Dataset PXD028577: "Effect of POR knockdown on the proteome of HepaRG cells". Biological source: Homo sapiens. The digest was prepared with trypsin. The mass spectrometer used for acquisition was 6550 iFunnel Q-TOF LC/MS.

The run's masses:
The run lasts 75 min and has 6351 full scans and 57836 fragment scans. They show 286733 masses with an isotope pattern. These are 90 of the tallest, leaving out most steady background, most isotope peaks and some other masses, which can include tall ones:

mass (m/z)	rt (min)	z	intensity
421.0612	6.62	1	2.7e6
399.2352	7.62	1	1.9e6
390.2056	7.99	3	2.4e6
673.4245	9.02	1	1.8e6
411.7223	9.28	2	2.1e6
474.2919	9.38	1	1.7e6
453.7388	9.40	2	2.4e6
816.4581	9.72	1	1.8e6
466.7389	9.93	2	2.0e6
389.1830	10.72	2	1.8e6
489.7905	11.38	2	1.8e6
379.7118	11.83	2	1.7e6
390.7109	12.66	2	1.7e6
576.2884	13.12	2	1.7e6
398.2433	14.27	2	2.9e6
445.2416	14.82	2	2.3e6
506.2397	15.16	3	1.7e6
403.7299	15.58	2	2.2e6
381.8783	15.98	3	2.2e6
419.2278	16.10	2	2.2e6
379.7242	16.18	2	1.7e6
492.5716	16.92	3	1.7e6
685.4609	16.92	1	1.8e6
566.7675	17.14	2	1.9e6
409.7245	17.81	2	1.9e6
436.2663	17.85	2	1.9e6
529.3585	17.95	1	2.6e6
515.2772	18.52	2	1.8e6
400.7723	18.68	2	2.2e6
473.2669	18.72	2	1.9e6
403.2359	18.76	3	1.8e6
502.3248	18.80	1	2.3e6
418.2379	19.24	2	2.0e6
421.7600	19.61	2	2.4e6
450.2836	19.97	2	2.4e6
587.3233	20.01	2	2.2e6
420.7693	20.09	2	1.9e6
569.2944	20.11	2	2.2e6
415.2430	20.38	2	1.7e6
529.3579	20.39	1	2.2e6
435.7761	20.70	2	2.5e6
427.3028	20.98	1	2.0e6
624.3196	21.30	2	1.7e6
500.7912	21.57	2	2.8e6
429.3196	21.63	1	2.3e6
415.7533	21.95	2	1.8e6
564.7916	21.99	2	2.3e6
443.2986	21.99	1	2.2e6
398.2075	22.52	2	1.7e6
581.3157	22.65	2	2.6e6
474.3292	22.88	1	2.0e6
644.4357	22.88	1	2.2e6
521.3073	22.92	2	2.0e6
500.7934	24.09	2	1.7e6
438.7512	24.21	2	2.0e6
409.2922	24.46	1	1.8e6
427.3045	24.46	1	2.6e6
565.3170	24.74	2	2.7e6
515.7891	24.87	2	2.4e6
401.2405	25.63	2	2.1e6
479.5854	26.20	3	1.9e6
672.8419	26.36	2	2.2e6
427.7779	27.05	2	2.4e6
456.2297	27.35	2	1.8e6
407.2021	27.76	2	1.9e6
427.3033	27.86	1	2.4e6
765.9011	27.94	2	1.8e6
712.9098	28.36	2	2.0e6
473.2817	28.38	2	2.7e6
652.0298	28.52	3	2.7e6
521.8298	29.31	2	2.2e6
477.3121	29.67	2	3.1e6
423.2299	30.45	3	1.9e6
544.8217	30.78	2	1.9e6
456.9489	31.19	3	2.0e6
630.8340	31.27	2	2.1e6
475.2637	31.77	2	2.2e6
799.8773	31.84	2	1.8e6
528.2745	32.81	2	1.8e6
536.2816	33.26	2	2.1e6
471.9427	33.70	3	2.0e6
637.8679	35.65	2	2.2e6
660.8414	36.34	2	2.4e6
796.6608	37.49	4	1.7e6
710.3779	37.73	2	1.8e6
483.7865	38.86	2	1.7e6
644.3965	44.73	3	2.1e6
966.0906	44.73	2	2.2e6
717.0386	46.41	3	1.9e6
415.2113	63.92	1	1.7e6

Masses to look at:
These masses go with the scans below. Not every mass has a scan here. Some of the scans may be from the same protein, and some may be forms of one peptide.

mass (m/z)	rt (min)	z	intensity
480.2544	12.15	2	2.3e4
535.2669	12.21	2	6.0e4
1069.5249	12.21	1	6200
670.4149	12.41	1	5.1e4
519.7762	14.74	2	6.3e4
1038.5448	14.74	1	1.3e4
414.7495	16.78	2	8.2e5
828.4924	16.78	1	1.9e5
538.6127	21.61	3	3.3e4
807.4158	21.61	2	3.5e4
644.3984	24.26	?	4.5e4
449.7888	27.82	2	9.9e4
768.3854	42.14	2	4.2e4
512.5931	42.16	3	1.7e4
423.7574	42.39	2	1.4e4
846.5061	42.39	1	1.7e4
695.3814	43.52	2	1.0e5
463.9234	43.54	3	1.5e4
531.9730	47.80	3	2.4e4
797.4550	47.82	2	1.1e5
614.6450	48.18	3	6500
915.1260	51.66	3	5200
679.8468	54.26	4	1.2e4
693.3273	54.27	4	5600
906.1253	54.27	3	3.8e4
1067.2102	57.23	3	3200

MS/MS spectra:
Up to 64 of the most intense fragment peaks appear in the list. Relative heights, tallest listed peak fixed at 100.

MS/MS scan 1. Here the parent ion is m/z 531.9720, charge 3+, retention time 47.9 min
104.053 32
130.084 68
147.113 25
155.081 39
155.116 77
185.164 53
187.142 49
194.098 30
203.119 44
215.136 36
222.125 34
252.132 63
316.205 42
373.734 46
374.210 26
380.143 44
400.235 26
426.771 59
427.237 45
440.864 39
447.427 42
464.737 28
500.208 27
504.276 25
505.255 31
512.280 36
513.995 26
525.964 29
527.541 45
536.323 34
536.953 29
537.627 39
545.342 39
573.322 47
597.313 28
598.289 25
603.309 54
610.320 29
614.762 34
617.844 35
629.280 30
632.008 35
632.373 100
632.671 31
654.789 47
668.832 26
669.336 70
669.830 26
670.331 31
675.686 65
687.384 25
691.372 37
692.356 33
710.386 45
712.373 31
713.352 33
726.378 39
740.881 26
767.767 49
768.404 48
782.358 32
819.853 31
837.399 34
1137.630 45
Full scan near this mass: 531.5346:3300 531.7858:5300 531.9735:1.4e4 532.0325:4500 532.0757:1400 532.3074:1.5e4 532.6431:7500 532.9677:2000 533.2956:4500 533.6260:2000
Interpretation: VLFPATGYLSIVWK, probability 90%
Fragment matches:
- 632.373: y5
- 130.084: y1-NH3
- 185.164: a2
- 1137.630: y10
- 545.342: y4
- 691.372: y12²⁺
- 617.844: y11²⁺
- 525.964: p-H2O³⁺
- 147.113: y1

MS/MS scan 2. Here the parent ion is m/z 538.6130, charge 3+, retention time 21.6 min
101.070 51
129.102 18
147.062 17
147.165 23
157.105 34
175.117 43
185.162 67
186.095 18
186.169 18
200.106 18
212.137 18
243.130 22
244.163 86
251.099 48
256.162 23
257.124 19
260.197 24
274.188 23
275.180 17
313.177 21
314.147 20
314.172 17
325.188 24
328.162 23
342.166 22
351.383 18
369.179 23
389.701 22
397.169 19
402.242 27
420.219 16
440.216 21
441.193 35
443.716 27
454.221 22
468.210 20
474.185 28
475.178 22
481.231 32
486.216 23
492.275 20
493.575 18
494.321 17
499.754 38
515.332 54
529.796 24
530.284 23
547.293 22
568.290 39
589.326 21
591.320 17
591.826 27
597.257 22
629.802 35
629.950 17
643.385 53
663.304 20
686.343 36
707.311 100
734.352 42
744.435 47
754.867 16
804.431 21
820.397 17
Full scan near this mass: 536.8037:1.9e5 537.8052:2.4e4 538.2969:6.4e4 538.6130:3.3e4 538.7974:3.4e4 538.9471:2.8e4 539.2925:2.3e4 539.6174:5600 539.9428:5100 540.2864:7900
Interpretation: EDGLAQQQTQLNLR, probability 90%
Fragment matches:
- 515.332: y4
- 643.385: y5
- 101.070: Imm-Q
- 744.435: y6
- 175.117: y1
- 402.242: y3
- 486.216: b5
- 328.162: internal AQQ
- 597.257: b6-NH3
- 468.210: b5-H2O
- 397.169: b4-H2O
- 591.320: y10-H2O²⁺

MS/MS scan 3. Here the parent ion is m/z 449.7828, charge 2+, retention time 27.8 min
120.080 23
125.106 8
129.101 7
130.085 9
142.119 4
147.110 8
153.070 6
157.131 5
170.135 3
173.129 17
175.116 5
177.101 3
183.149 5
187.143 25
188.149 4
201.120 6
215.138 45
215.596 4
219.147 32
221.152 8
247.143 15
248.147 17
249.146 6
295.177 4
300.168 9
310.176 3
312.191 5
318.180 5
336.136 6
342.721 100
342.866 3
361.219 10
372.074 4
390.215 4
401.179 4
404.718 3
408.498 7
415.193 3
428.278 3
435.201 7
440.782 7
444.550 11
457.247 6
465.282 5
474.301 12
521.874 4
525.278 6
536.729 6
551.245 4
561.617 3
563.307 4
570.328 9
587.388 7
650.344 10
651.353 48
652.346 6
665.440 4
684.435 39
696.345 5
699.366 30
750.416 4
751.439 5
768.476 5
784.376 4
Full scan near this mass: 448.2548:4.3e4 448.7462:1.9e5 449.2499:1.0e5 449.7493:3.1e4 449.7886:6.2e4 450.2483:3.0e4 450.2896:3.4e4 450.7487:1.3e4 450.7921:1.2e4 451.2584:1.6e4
Interpretation: LTPRRQK, probability 25% or anything else, probability 75%
Fragment matches:
- 342.721: y5²⁺
- 215.138: b2
- 684.435: y5
- 187.143: a2
- 130.085: y1-NH3
- 147.110: y1
- 440.782: p-H2O²⁺
- 129.101: y1-H2O
- 312.191: b3

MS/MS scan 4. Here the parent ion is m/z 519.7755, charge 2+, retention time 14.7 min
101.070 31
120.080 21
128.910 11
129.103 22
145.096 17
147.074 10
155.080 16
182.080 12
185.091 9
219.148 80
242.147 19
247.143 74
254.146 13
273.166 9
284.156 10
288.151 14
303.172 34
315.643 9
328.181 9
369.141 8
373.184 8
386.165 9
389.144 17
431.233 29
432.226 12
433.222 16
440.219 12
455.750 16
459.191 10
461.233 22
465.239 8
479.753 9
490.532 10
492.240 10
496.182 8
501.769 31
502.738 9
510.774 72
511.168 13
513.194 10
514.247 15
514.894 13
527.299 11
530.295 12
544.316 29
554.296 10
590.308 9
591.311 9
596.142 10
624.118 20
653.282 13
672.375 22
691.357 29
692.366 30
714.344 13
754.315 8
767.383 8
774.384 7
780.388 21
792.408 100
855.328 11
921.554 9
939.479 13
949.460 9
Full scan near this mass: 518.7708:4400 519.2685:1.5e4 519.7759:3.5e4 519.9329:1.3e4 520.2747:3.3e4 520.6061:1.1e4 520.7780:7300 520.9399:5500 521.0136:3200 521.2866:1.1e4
Interpretation: VFTTVGSAEK, probability 99%
Fragment matches:
- 792.408: y8
- 219.148: a2
- 247.143: b2
- 510.774: p-H2O²⁺
- 692.366: b7
- 431.233: b4-H2O
- 691.357: y7
- 129.103: y1-H2O
- 461.233: y9-H2O²⁺
- 120.080: Imm-F
- 939.479: y9
- 530.295: b5-H2O
- 590.308: y6
- 774.384: y8-H2O

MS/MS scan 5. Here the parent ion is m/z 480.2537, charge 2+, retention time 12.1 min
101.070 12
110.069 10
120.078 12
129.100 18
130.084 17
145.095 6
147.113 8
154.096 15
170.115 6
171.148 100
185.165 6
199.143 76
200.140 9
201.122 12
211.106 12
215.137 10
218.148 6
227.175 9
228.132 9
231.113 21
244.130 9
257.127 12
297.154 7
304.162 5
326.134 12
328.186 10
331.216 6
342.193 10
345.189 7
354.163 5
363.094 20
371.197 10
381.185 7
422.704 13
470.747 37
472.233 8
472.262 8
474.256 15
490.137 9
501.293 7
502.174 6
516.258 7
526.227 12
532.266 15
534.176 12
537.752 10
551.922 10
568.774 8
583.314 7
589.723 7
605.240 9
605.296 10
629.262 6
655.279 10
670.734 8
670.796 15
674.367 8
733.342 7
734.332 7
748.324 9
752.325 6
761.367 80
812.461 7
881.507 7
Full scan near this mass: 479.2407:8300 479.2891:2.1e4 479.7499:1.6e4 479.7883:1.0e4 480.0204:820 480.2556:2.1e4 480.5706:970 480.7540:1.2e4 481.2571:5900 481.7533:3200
Interpretation: VVELENEK, probability 75% or anything else, probability 25%
Fragment matches:
- 171.148: a2
- 761.367: y6
- 199.143: b2
- 129.100: y1-H2O
- 130.084: y1-NH3
- 328.186: b3
- 147.113: y1
- 381.185: y6²⁺

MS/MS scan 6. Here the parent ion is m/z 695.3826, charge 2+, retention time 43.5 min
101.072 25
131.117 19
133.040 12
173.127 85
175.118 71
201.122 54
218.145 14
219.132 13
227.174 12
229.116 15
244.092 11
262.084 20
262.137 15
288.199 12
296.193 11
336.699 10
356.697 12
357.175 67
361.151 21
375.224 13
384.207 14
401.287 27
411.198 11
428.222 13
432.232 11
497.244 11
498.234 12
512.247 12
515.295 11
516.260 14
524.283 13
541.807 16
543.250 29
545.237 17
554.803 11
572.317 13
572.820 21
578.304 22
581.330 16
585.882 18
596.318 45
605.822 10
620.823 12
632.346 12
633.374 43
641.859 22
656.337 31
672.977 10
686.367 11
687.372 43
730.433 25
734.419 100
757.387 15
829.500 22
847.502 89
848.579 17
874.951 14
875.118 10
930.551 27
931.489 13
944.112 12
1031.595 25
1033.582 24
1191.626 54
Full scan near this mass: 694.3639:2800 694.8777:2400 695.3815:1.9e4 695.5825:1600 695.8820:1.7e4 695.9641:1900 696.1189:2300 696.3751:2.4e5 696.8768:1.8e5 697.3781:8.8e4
Interpretation: LDQWLTTMLLR, probability 99%
Fragment matches:
- 734.419: y6
- 847.502: y7
- 175.118: y1
- 357.175: b3
- 201.122: a2
- 633.374: y5
- 656.337: b5
- 543.250: b4
- 401.287: y3
- 101.072: Imm-Q
- 1033.582: y8
- 829.500: y7-H2O
- 572.820: y9-NH3²⁺
- 581.330: y9²⁺
- 229.116: b2
- 757.387: b6
- 572.317: y9-H2O²⁺
- 227.174: internal LL
- 288.199: y2
- 515.295: y4-NH3
- 244.092: internal DQ
- 686.367: p-H2O²⁺

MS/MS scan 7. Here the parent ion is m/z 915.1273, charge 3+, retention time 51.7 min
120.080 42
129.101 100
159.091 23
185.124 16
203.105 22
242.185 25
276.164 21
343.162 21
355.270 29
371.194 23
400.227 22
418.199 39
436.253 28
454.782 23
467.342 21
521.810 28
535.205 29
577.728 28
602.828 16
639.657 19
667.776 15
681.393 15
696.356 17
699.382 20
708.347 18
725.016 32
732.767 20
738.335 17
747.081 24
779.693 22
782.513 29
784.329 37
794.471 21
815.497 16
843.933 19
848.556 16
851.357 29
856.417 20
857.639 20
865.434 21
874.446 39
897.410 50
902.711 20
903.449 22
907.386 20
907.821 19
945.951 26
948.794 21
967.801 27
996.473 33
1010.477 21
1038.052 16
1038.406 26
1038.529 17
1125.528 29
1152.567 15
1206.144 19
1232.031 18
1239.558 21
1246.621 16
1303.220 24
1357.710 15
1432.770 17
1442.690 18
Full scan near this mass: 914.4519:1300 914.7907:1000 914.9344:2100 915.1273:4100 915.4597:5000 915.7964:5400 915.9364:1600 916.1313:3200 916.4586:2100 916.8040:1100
Interpretation: LLKPAEAALYTDAFNEVIDDFMTR, probability 90%
Fragment matches:
- 897.410: y7
- 120.080: Imm-F
- 874.446: b16²⁺
- 784.329: y6
- 996.473: y8
- 355.270: b3
- 1125.528: y9
- 343.162: internal NEV
- 865.434: b16-H2O²⁺
- 276.164: y2
- 1239.558: y10
- 794.471: b8
- 1038.052: b19²⁺
- 1357.710: b13

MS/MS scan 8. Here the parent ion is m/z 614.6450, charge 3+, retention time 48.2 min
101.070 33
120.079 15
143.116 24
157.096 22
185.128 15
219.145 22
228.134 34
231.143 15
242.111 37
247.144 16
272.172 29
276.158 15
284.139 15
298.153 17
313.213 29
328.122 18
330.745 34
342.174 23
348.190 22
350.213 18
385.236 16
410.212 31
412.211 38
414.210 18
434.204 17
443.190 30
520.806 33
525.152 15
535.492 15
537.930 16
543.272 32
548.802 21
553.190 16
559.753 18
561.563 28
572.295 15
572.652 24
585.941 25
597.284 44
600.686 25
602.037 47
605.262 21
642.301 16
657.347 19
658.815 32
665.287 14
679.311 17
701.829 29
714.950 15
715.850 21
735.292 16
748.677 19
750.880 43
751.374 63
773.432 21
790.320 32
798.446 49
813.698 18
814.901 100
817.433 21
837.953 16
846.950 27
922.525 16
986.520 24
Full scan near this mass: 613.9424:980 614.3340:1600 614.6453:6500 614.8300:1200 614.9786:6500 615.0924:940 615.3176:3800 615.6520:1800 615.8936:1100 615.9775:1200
Interpretation: none found

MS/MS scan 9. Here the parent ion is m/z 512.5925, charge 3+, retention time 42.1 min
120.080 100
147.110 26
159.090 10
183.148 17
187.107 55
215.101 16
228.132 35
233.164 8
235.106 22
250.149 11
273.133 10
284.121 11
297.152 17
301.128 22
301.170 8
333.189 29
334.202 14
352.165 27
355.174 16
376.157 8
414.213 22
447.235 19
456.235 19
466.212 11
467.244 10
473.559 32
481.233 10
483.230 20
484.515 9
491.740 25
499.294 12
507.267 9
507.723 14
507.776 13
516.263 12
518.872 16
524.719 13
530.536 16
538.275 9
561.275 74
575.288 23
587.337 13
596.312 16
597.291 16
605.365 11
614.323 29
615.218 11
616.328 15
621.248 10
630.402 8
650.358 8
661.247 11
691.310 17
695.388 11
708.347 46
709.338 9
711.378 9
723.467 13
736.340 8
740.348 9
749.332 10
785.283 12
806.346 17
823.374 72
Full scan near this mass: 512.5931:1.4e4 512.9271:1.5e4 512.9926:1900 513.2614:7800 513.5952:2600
Interpretation: LNWLSVDFNNWK, probability 99%
Fragment matches:
- 120.080: Imm-F
- 561.275: y4
- 823.374: y6
- 187.107: internal SV
- 708.347: y5
- 228.132: b2
- 333.189: y2
- 614.323: b5
- 147.110: y1
- 301.128: internal NW
- 414.213: b3
- 447.235: y3
- 691.310: y5-NH3
- 806.346: y6-NH3
- 596.312: b5-H2O
- 215.101: internal VD
- 695.388: b6-H2O
- 273.133: internal NW-CO
- 159.090: Imm-W
- 376.157: internal FNN

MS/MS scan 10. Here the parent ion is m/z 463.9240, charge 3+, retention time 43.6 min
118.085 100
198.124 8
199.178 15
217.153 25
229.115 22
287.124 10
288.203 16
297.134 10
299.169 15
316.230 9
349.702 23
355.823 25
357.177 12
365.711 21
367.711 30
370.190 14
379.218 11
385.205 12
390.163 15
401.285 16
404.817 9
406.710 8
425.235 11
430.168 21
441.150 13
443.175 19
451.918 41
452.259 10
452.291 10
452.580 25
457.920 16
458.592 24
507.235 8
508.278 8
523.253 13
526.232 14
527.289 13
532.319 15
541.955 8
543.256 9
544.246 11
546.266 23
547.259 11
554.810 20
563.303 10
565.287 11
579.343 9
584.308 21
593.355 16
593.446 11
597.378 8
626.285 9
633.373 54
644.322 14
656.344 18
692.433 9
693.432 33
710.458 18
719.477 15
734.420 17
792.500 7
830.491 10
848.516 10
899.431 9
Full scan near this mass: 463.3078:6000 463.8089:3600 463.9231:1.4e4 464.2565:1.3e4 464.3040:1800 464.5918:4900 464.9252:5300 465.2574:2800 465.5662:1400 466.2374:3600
Same neutral mass as scan 6, in a different charge state and at about the same time. Shared peaks include scan 6's b2, b3, b4, b5, y2, y3, y5 and y6.
Interpretation: LDQWLTTMLLR, probability 99%
Fragment matches:
- 633.373: y5
- 367.711: y6²⁺
- 229.115: b2
- 430.168: internal DQW
- 656.344: b5
- 734.420: y6
- 401.285: y3
- 457.920: p-H2O³⁺
- 288.203: y2
- 532.319: y4
- 526.232: b4-NH3
- 357.177: b3
- 830.491: y7-NH3
- 543.256: b4

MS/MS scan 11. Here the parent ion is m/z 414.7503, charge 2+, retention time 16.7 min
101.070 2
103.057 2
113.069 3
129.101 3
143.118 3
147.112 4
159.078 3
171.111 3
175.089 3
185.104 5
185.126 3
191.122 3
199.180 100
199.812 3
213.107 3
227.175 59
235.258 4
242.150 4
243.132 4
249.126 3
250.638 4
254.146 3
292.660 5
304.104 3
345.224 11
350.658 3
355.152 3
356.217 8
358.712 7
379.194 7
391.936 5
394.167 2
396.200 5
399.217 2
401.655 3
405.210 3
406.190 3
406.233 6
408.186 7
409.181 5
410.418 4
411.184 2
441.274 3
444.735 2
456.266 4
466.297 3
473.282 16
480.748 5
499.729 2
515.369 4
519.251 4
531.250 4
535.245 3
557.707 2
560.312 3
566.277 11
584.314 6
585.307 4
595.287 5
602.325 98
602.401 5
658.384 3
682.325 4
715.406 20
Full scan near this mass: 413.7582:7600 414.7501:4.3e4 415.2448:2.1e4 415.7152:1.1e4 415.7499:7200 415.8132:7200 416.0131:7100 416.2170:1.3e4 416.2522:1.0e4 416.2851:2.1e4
Interpretation: LLEQGLR, probability 95%
Fragment matches:
- 199.180: a2
- 602.325: y5
- 227.175: b2
- 715.406: y6
- 473.282: y4
- 345.224: y3
- 356.217: b3
- 406.233: p-NH3²⁺
- 584.314: y5-H2O
- 292.660: y5-H2O²⁺
- 243.132: internal LE
- 143.118: internal GL-CO
- 171.111: internal GL
- 101.070: Imm-Q

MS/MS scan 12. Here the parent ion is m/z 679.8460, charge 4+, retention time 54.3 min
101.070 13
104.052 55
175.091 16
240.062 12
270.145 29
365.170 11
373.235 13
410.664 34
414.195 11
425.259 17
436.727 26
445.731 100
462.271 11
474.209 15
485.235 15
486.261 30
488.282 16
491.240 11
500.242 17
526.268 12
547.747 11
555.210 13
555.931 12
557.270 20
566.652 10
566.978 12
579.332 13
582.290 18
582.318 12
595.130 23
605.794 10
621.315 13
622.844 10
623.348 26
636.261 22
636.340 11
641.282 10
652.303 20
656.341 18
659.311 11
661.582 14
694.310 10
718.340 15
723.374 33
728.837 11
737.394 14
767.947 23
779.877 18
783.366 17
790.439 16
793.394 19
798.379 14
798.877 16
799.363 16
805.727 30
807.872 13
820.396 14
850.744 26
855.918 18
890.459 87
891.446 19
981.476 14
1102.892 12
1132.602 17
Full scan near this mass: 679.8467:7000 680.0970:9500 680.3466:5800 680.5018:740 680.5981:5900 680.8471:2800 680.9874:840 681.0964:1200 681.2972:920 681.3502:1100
Interpretation: HSQDLAFLSMLNDIAAVPATAMPFR, probability 90%
Fragment matches:
- 445.731: y8²⁺
- 890.459: y8
- 104.052: Imm-M
- 486.261: y9-H2O²⁺
- 270.145: internal PAT
- 436.727: y8-H2O²⁺
- 652.303: b6
- 793.394: y7
- 855.918: b16-NH3²⁺
- 500.242: b9²⁺
- 799.363: b7
- 737.394: y14²⁺
- 981.476: b9-H2O
- 820.396: b15-NH3²⁺
- 101.070: Imm-Q
- 621.315: y5
- 414.195: internal NDIA
- 491.240: b9-H2O²⁺
- 622.844: y12²⁺

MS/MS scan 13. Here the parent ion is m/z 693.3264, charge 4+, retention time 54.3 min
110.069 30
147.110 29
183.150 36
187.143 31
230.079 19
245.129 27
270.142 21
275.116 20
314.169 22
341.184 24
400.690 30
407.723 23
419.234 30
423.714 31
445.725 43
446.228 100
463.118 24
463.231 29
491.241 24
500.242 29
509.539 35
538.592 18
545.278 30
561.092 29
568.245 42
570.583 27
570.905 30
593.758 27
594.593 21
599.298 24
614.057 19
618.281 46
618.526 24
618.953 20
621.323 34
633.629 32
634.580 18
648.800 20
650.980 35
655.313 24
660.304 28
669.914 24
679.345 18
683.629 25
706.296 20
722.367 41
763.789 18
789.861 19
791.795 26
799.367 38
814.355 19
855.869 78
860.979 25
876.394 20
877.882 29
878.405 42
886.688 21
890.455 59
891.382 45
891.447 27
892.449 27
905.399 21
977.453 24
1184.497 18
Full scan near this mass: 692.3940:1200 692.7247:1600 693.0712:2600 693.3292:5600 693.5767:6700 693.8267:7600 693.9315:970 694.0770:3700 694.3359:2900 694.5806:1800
Interpretation: HSQDLAFLSM[Oxidation]LNDIAAVPATAMPFR, carrying a calcium ion in place of two protons (+37.947 Da) at an undetermined site, probability 40% or anything else, probability 60%
Fragment matches:
- 855.869: b15²⁺
- 890.455: y8
- 891.382: b16²⁺
- 445.725: y8²⁺
- 722.367: y6
- 799.367: b7
- 621.323: y5
- 110.069: Imm-H
- 419.234: y3
- 877.882: y16-NH3²⁺
- 500.242: b9²⁺
- 977.453: y18-H2O²⁺
- 491.241: b9-H2O²⁺
- 270.142: internal PAT

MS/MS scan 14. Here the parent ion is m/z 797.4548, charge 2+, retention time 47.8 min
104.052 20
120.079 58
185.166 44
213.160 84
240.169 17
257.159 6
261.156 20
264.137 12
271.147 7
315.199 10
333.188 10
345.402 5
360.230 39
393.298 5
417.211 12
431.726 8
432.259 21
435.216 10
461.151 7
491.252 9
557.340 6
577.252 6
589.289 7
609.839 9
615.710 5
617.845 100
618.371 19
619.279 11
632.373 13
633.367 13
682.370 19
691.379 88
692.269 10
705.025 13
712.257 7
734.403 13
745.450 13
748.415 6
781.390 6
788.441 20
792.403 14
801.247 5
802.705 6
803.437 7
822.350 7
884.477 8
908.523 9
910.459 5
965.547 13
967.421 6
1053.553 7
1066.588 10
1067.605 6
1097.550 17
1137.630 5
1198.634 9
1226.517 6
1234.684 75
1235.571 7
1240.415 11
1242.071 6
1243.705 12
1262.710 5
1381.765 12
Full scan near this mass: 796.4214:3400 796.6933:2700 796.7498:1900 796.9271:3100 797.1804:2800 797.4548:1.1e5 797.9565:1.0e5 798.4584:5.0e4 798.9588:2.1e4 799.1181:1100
The same neutral mass as scan 1, in a different charge state and at about the same time. The peaks in common include scan 1's y5, y10, y11²⁺ and y12²⁺.
Interpretation: VLFPATGYLSIVWK, probability 99%
Fragment matches:
- 617.845: y11²⁺
- 691.379: y12²⁺
- 213.160: b2
- 1234.684: y11
- 120.079: Imm-F
- 185.166: a2
- 360.230: b3
- 432.259: y3
- 788.441: p-H2O²⁺
- 682.370: y12-H2O²⁺
- 632.373: y5
- 745.450: y6
- 965.547: y8
- 1243.705: b12-H2O
- 417.211: internal FPAT
- 1381.765: y12
- 333.188: y2
- 1066.588: y9
- 908.523: y7
- 1137.630: y10

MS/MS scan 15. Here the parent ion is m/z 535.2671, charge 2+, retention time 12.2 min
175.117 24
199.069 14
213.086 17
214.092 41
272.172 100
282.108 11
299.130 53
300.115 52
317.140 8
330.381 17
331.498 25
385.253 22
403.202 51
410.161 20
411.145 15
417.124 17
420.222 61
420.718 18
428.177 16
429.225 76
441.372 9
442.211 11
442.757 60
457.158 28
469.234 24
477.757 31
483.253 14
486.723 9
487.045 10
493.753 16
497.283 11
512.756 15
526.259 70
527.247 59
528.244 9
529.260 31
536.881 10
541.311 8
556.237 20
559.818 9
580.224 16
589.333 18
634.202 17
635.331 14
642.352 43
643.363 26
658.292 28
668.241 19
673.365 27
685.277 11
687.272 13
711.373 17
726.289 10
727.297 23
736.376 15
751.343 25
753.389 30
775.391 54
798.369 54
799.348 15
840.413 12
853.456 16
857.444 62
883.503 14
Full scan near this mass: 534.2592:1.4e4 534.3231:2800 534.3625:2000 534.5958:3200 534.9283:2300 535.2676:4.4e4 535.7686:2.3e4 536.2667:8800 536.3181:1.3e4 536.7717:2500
Interpretation: DPSQQELPR, probability 99%
Fragment matches:
- 272.172: y2
- 429.225: y7²⁺
- 526.259: p-H2O²⁺
- 857.444: y7
- 420.222: y7-H2O²⁺
- 798.369: b7
- 300.115: b3
- 642.352: y5
- 477.757: y8²⁺
- 753.389: y6-NH3
- 469.234: y8-NH3²⁺
- 175.117: y1
- 385.253: y3
- 410.161: b4-H2O
- 556.237: b5
- 668.241: b6-NH3
- 420.718: y7-NH3²⁺
- 213.086: b2
- 428.177: b4
- 411.145: b4-NH3
- 840.413: y7-NH3
- 685.277: b6
- 282.108: b3-H2O

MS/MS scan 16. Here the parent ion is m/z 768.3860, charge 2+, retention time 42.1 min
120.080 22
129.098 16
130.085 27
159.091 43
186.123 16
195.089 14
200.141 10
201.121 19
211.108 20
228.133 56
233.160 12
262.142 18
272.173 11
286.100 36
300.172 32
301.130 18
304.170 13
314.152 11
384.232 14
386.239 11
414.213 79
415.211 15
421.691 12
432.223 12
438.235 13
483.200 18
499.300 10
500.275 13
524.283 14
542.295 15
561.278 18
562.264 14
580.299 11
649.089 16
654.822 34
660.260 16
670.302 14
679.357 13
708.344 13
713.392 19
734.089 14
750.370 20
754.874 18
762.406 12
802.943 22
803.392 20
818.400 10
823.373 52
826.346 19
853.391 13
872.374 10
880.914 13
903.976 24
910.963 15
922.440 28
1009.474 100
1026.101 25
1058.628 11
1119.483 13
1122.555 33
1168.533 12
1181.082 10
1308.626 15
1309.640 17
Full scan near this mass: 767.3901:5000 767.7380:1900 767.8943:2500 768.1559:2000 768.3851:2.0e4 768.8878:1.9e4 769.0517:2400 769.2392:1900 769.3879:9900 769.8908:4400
Same neutral mass as scan 9, in a different charge state and at about the same time. The peaks in common include that scan's b2, b3, y4, y5 and y6.
Interpretation: LNWLSVDFNNWK, probability 99%
Fragment matches:
- 1009.474: y8
- 414.213: b3
- 228.133: b2
- 823.373: y6
- 159.091: Imm-W
- 654.822: y10²⁺
- 1122.555: y9
- 300.172: internal WL
- 922.440: y7
- 130.085: y1-NH3
- 120.080: Imm-F
- 211.108: b2-NH3
- 201.121: internal LS
- 713.392: b6
- 561.278: y4
- 301.130: internal NW
- 1309.640: y10 iso1
- 1308.626: y10
- 708.344: y5
- 272.173: internal WL-CO
- 200.141: a2

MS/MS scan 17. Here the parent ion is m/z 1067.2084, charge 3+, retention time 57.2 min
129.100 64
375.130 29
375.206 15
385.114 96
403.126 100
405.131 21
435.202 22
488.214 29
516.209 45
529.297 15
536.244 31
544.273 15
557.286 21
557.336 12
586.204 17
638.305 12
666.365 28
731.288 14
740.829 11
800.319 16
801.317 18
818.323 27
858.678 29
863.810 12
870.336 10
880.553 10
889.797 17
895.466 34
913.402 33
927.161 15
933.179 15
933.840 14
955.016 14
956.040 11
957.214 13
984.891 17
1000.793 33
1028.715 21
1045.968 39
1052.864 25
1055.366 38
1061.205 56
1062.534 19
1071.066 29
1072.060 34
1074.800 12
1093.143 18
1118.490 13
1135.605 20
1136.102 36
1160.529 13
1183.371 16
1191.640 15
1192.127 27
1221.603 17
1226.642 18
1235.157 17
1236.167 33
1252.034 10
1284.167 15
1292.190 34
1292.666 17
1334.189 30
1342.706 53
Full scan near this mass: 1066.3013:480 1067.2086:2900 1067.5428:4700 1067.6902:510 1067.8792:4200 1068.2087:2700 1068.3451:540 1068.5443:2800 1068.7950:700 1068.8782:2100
Interpretation: C[Pyro-carbamidomethyl]STAITNSLQTMQQDMIDGLKPLLPVSVR, probability 35% or anything else, probability 65%
Fragment matches:
- 403.126: b4
- 385.114: b4-H2O
- 1061.205: p-H2O³⁺
- 1342.706: y24²⁺
- 516.209: b5
- 1292.190: y23²⁺
- 913.402: b9-H2O
- 1334.189: y24-NH3²⁺
- 375.130: a4
- 488.214: a5
- 1071.066: y19²⁺
- 818.323: b8
- 1226.642: y22-NH3²⁺
- 801.317: b8-NH3
- 1235.157: y22²⁺
- 800.319: b8-H2O
- 1191.640: y21²⁺
- 955.016: y17²⁺
- 731.288: b7
- 1160.529: b11
- 557.336: y5
- 880.553: y8

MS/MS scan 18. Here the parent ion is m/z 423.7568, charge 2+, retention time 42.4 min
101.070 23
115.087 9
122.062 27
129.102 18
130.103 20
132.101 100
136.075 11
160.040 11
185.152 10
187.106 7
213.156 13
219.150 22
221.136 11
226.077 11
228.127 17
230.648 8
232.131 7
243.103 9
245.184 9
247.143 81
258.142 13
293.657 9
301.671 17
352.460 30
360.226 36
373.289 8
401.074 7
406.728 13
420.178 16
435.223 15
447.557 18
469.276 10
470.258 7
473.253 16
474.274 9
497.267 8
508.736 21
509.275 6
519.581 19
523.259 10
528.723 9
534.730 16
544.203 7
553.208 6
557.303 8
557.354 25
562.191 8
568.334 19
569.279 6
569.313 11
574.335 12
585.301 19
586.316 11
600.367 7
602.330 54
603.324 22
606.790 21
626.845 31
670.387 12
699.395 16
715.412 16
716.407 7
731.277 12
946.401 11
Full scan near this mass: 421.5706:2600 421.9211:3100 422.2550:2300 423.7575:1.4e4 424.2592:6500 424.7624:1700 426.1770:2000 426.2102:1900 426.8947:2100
Interpretation: VFLQNLL, probability 90%
Fragment matches:
- 132.101: y1
- 247.143: b2
- 602.330: b5
- 360.226: b3
- 101.070: Imm-Q
- 219.150: a2
- 585.301: b5-NH3
- 715.412: b6
- 574.335: a5
- 469.276: y4-H2O
- 245.184: y2
- 470.258: y4-NH3
- 600.367: y5

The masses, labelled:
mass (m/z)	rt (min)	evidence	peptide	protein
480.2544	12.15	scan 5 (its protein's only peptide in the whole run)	VVELENEK (uncertain)	GOLGB1, if the peptide is right (rests on one peptide)
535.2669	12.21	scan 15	DPSQQELPR	FASN
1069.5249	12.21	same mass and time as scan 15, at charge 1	DPSQQELPR	FASN
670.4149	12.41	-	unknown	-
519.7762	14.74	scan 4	VFTTVGSAEK	FASN
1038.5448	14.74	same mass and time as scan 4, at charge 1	VFTTVGSAEK	FASN
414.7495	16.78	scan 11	LLEQGLR	FASN (or a close relative)
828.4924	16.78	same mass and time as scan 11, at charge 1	LLEQGLR	FASN (or a close relative)
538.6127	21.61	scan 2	EDGLAQQQTQLNLR	FASN
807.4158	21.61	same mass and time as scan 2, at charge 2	EDGLAQQQTQLNLR	FASN
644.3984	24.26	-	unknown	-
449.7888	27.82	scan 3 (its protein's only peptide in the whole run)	LTPRRQK (only a guess)	P4HA2, if the peptide is right (rests on one peptide)
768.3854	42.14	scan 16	LNWLSVDFNNWK	PTGES3
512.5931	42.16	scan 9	LNWLSVDFNNWK	PTGES3
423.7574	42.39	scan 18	VFLQNLL	FAH
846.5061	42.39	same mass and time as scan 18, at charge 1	VFLQNLL	FAH
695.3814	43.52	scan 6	LDQWLTTMLLR	NAPA (or a close relative)
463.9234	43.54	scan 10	LDQWLTTMLLR	NAPA (or a close relative)
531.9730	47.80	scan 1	VLFPATGYLSIVWK	FASN
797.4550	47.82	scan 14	VLFPATGYLSIVWK	FASN
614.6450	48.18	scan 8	unknown	-
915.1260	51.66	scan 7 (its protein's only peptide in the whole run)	LLKPAEAALYTDAFNEVIDDFMTR	CYP27A1 (rests on one peptide)
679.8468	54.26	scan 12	HSQDLAFLSMLNDIAAVPATAMPFR	FASN
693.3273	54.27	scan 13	HSQDLAFLSM[Oxidation]LNDIAAVPATAMPFR plus a calcium ion in place of two protons (+37.947 Da), site not determined (only a guess)	FASN, if the peptide is right
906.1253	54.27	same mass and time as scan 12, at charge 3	HSQDLAFLSMLNDIAAVPATAMPFR	FASN
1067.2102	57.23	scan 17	C[Pyro-carbamidomethyl]STAITNSLQTMQQDMIDGLKPLLPVSVR (only a guess)	MFN2, if the peptide is right

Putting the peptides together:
- Scans 1, 2, 4, 11, 12, 14 and 15: 6 peptides of Fatty acid synthase (FASN, P49327). These scans cover residues 437-468, 884-897, 1172-1180, 1695-1704 and 2207-2220 of its 2511 residues. 1 of the peptides could also come from a close relative. Scan 13 may belong here too.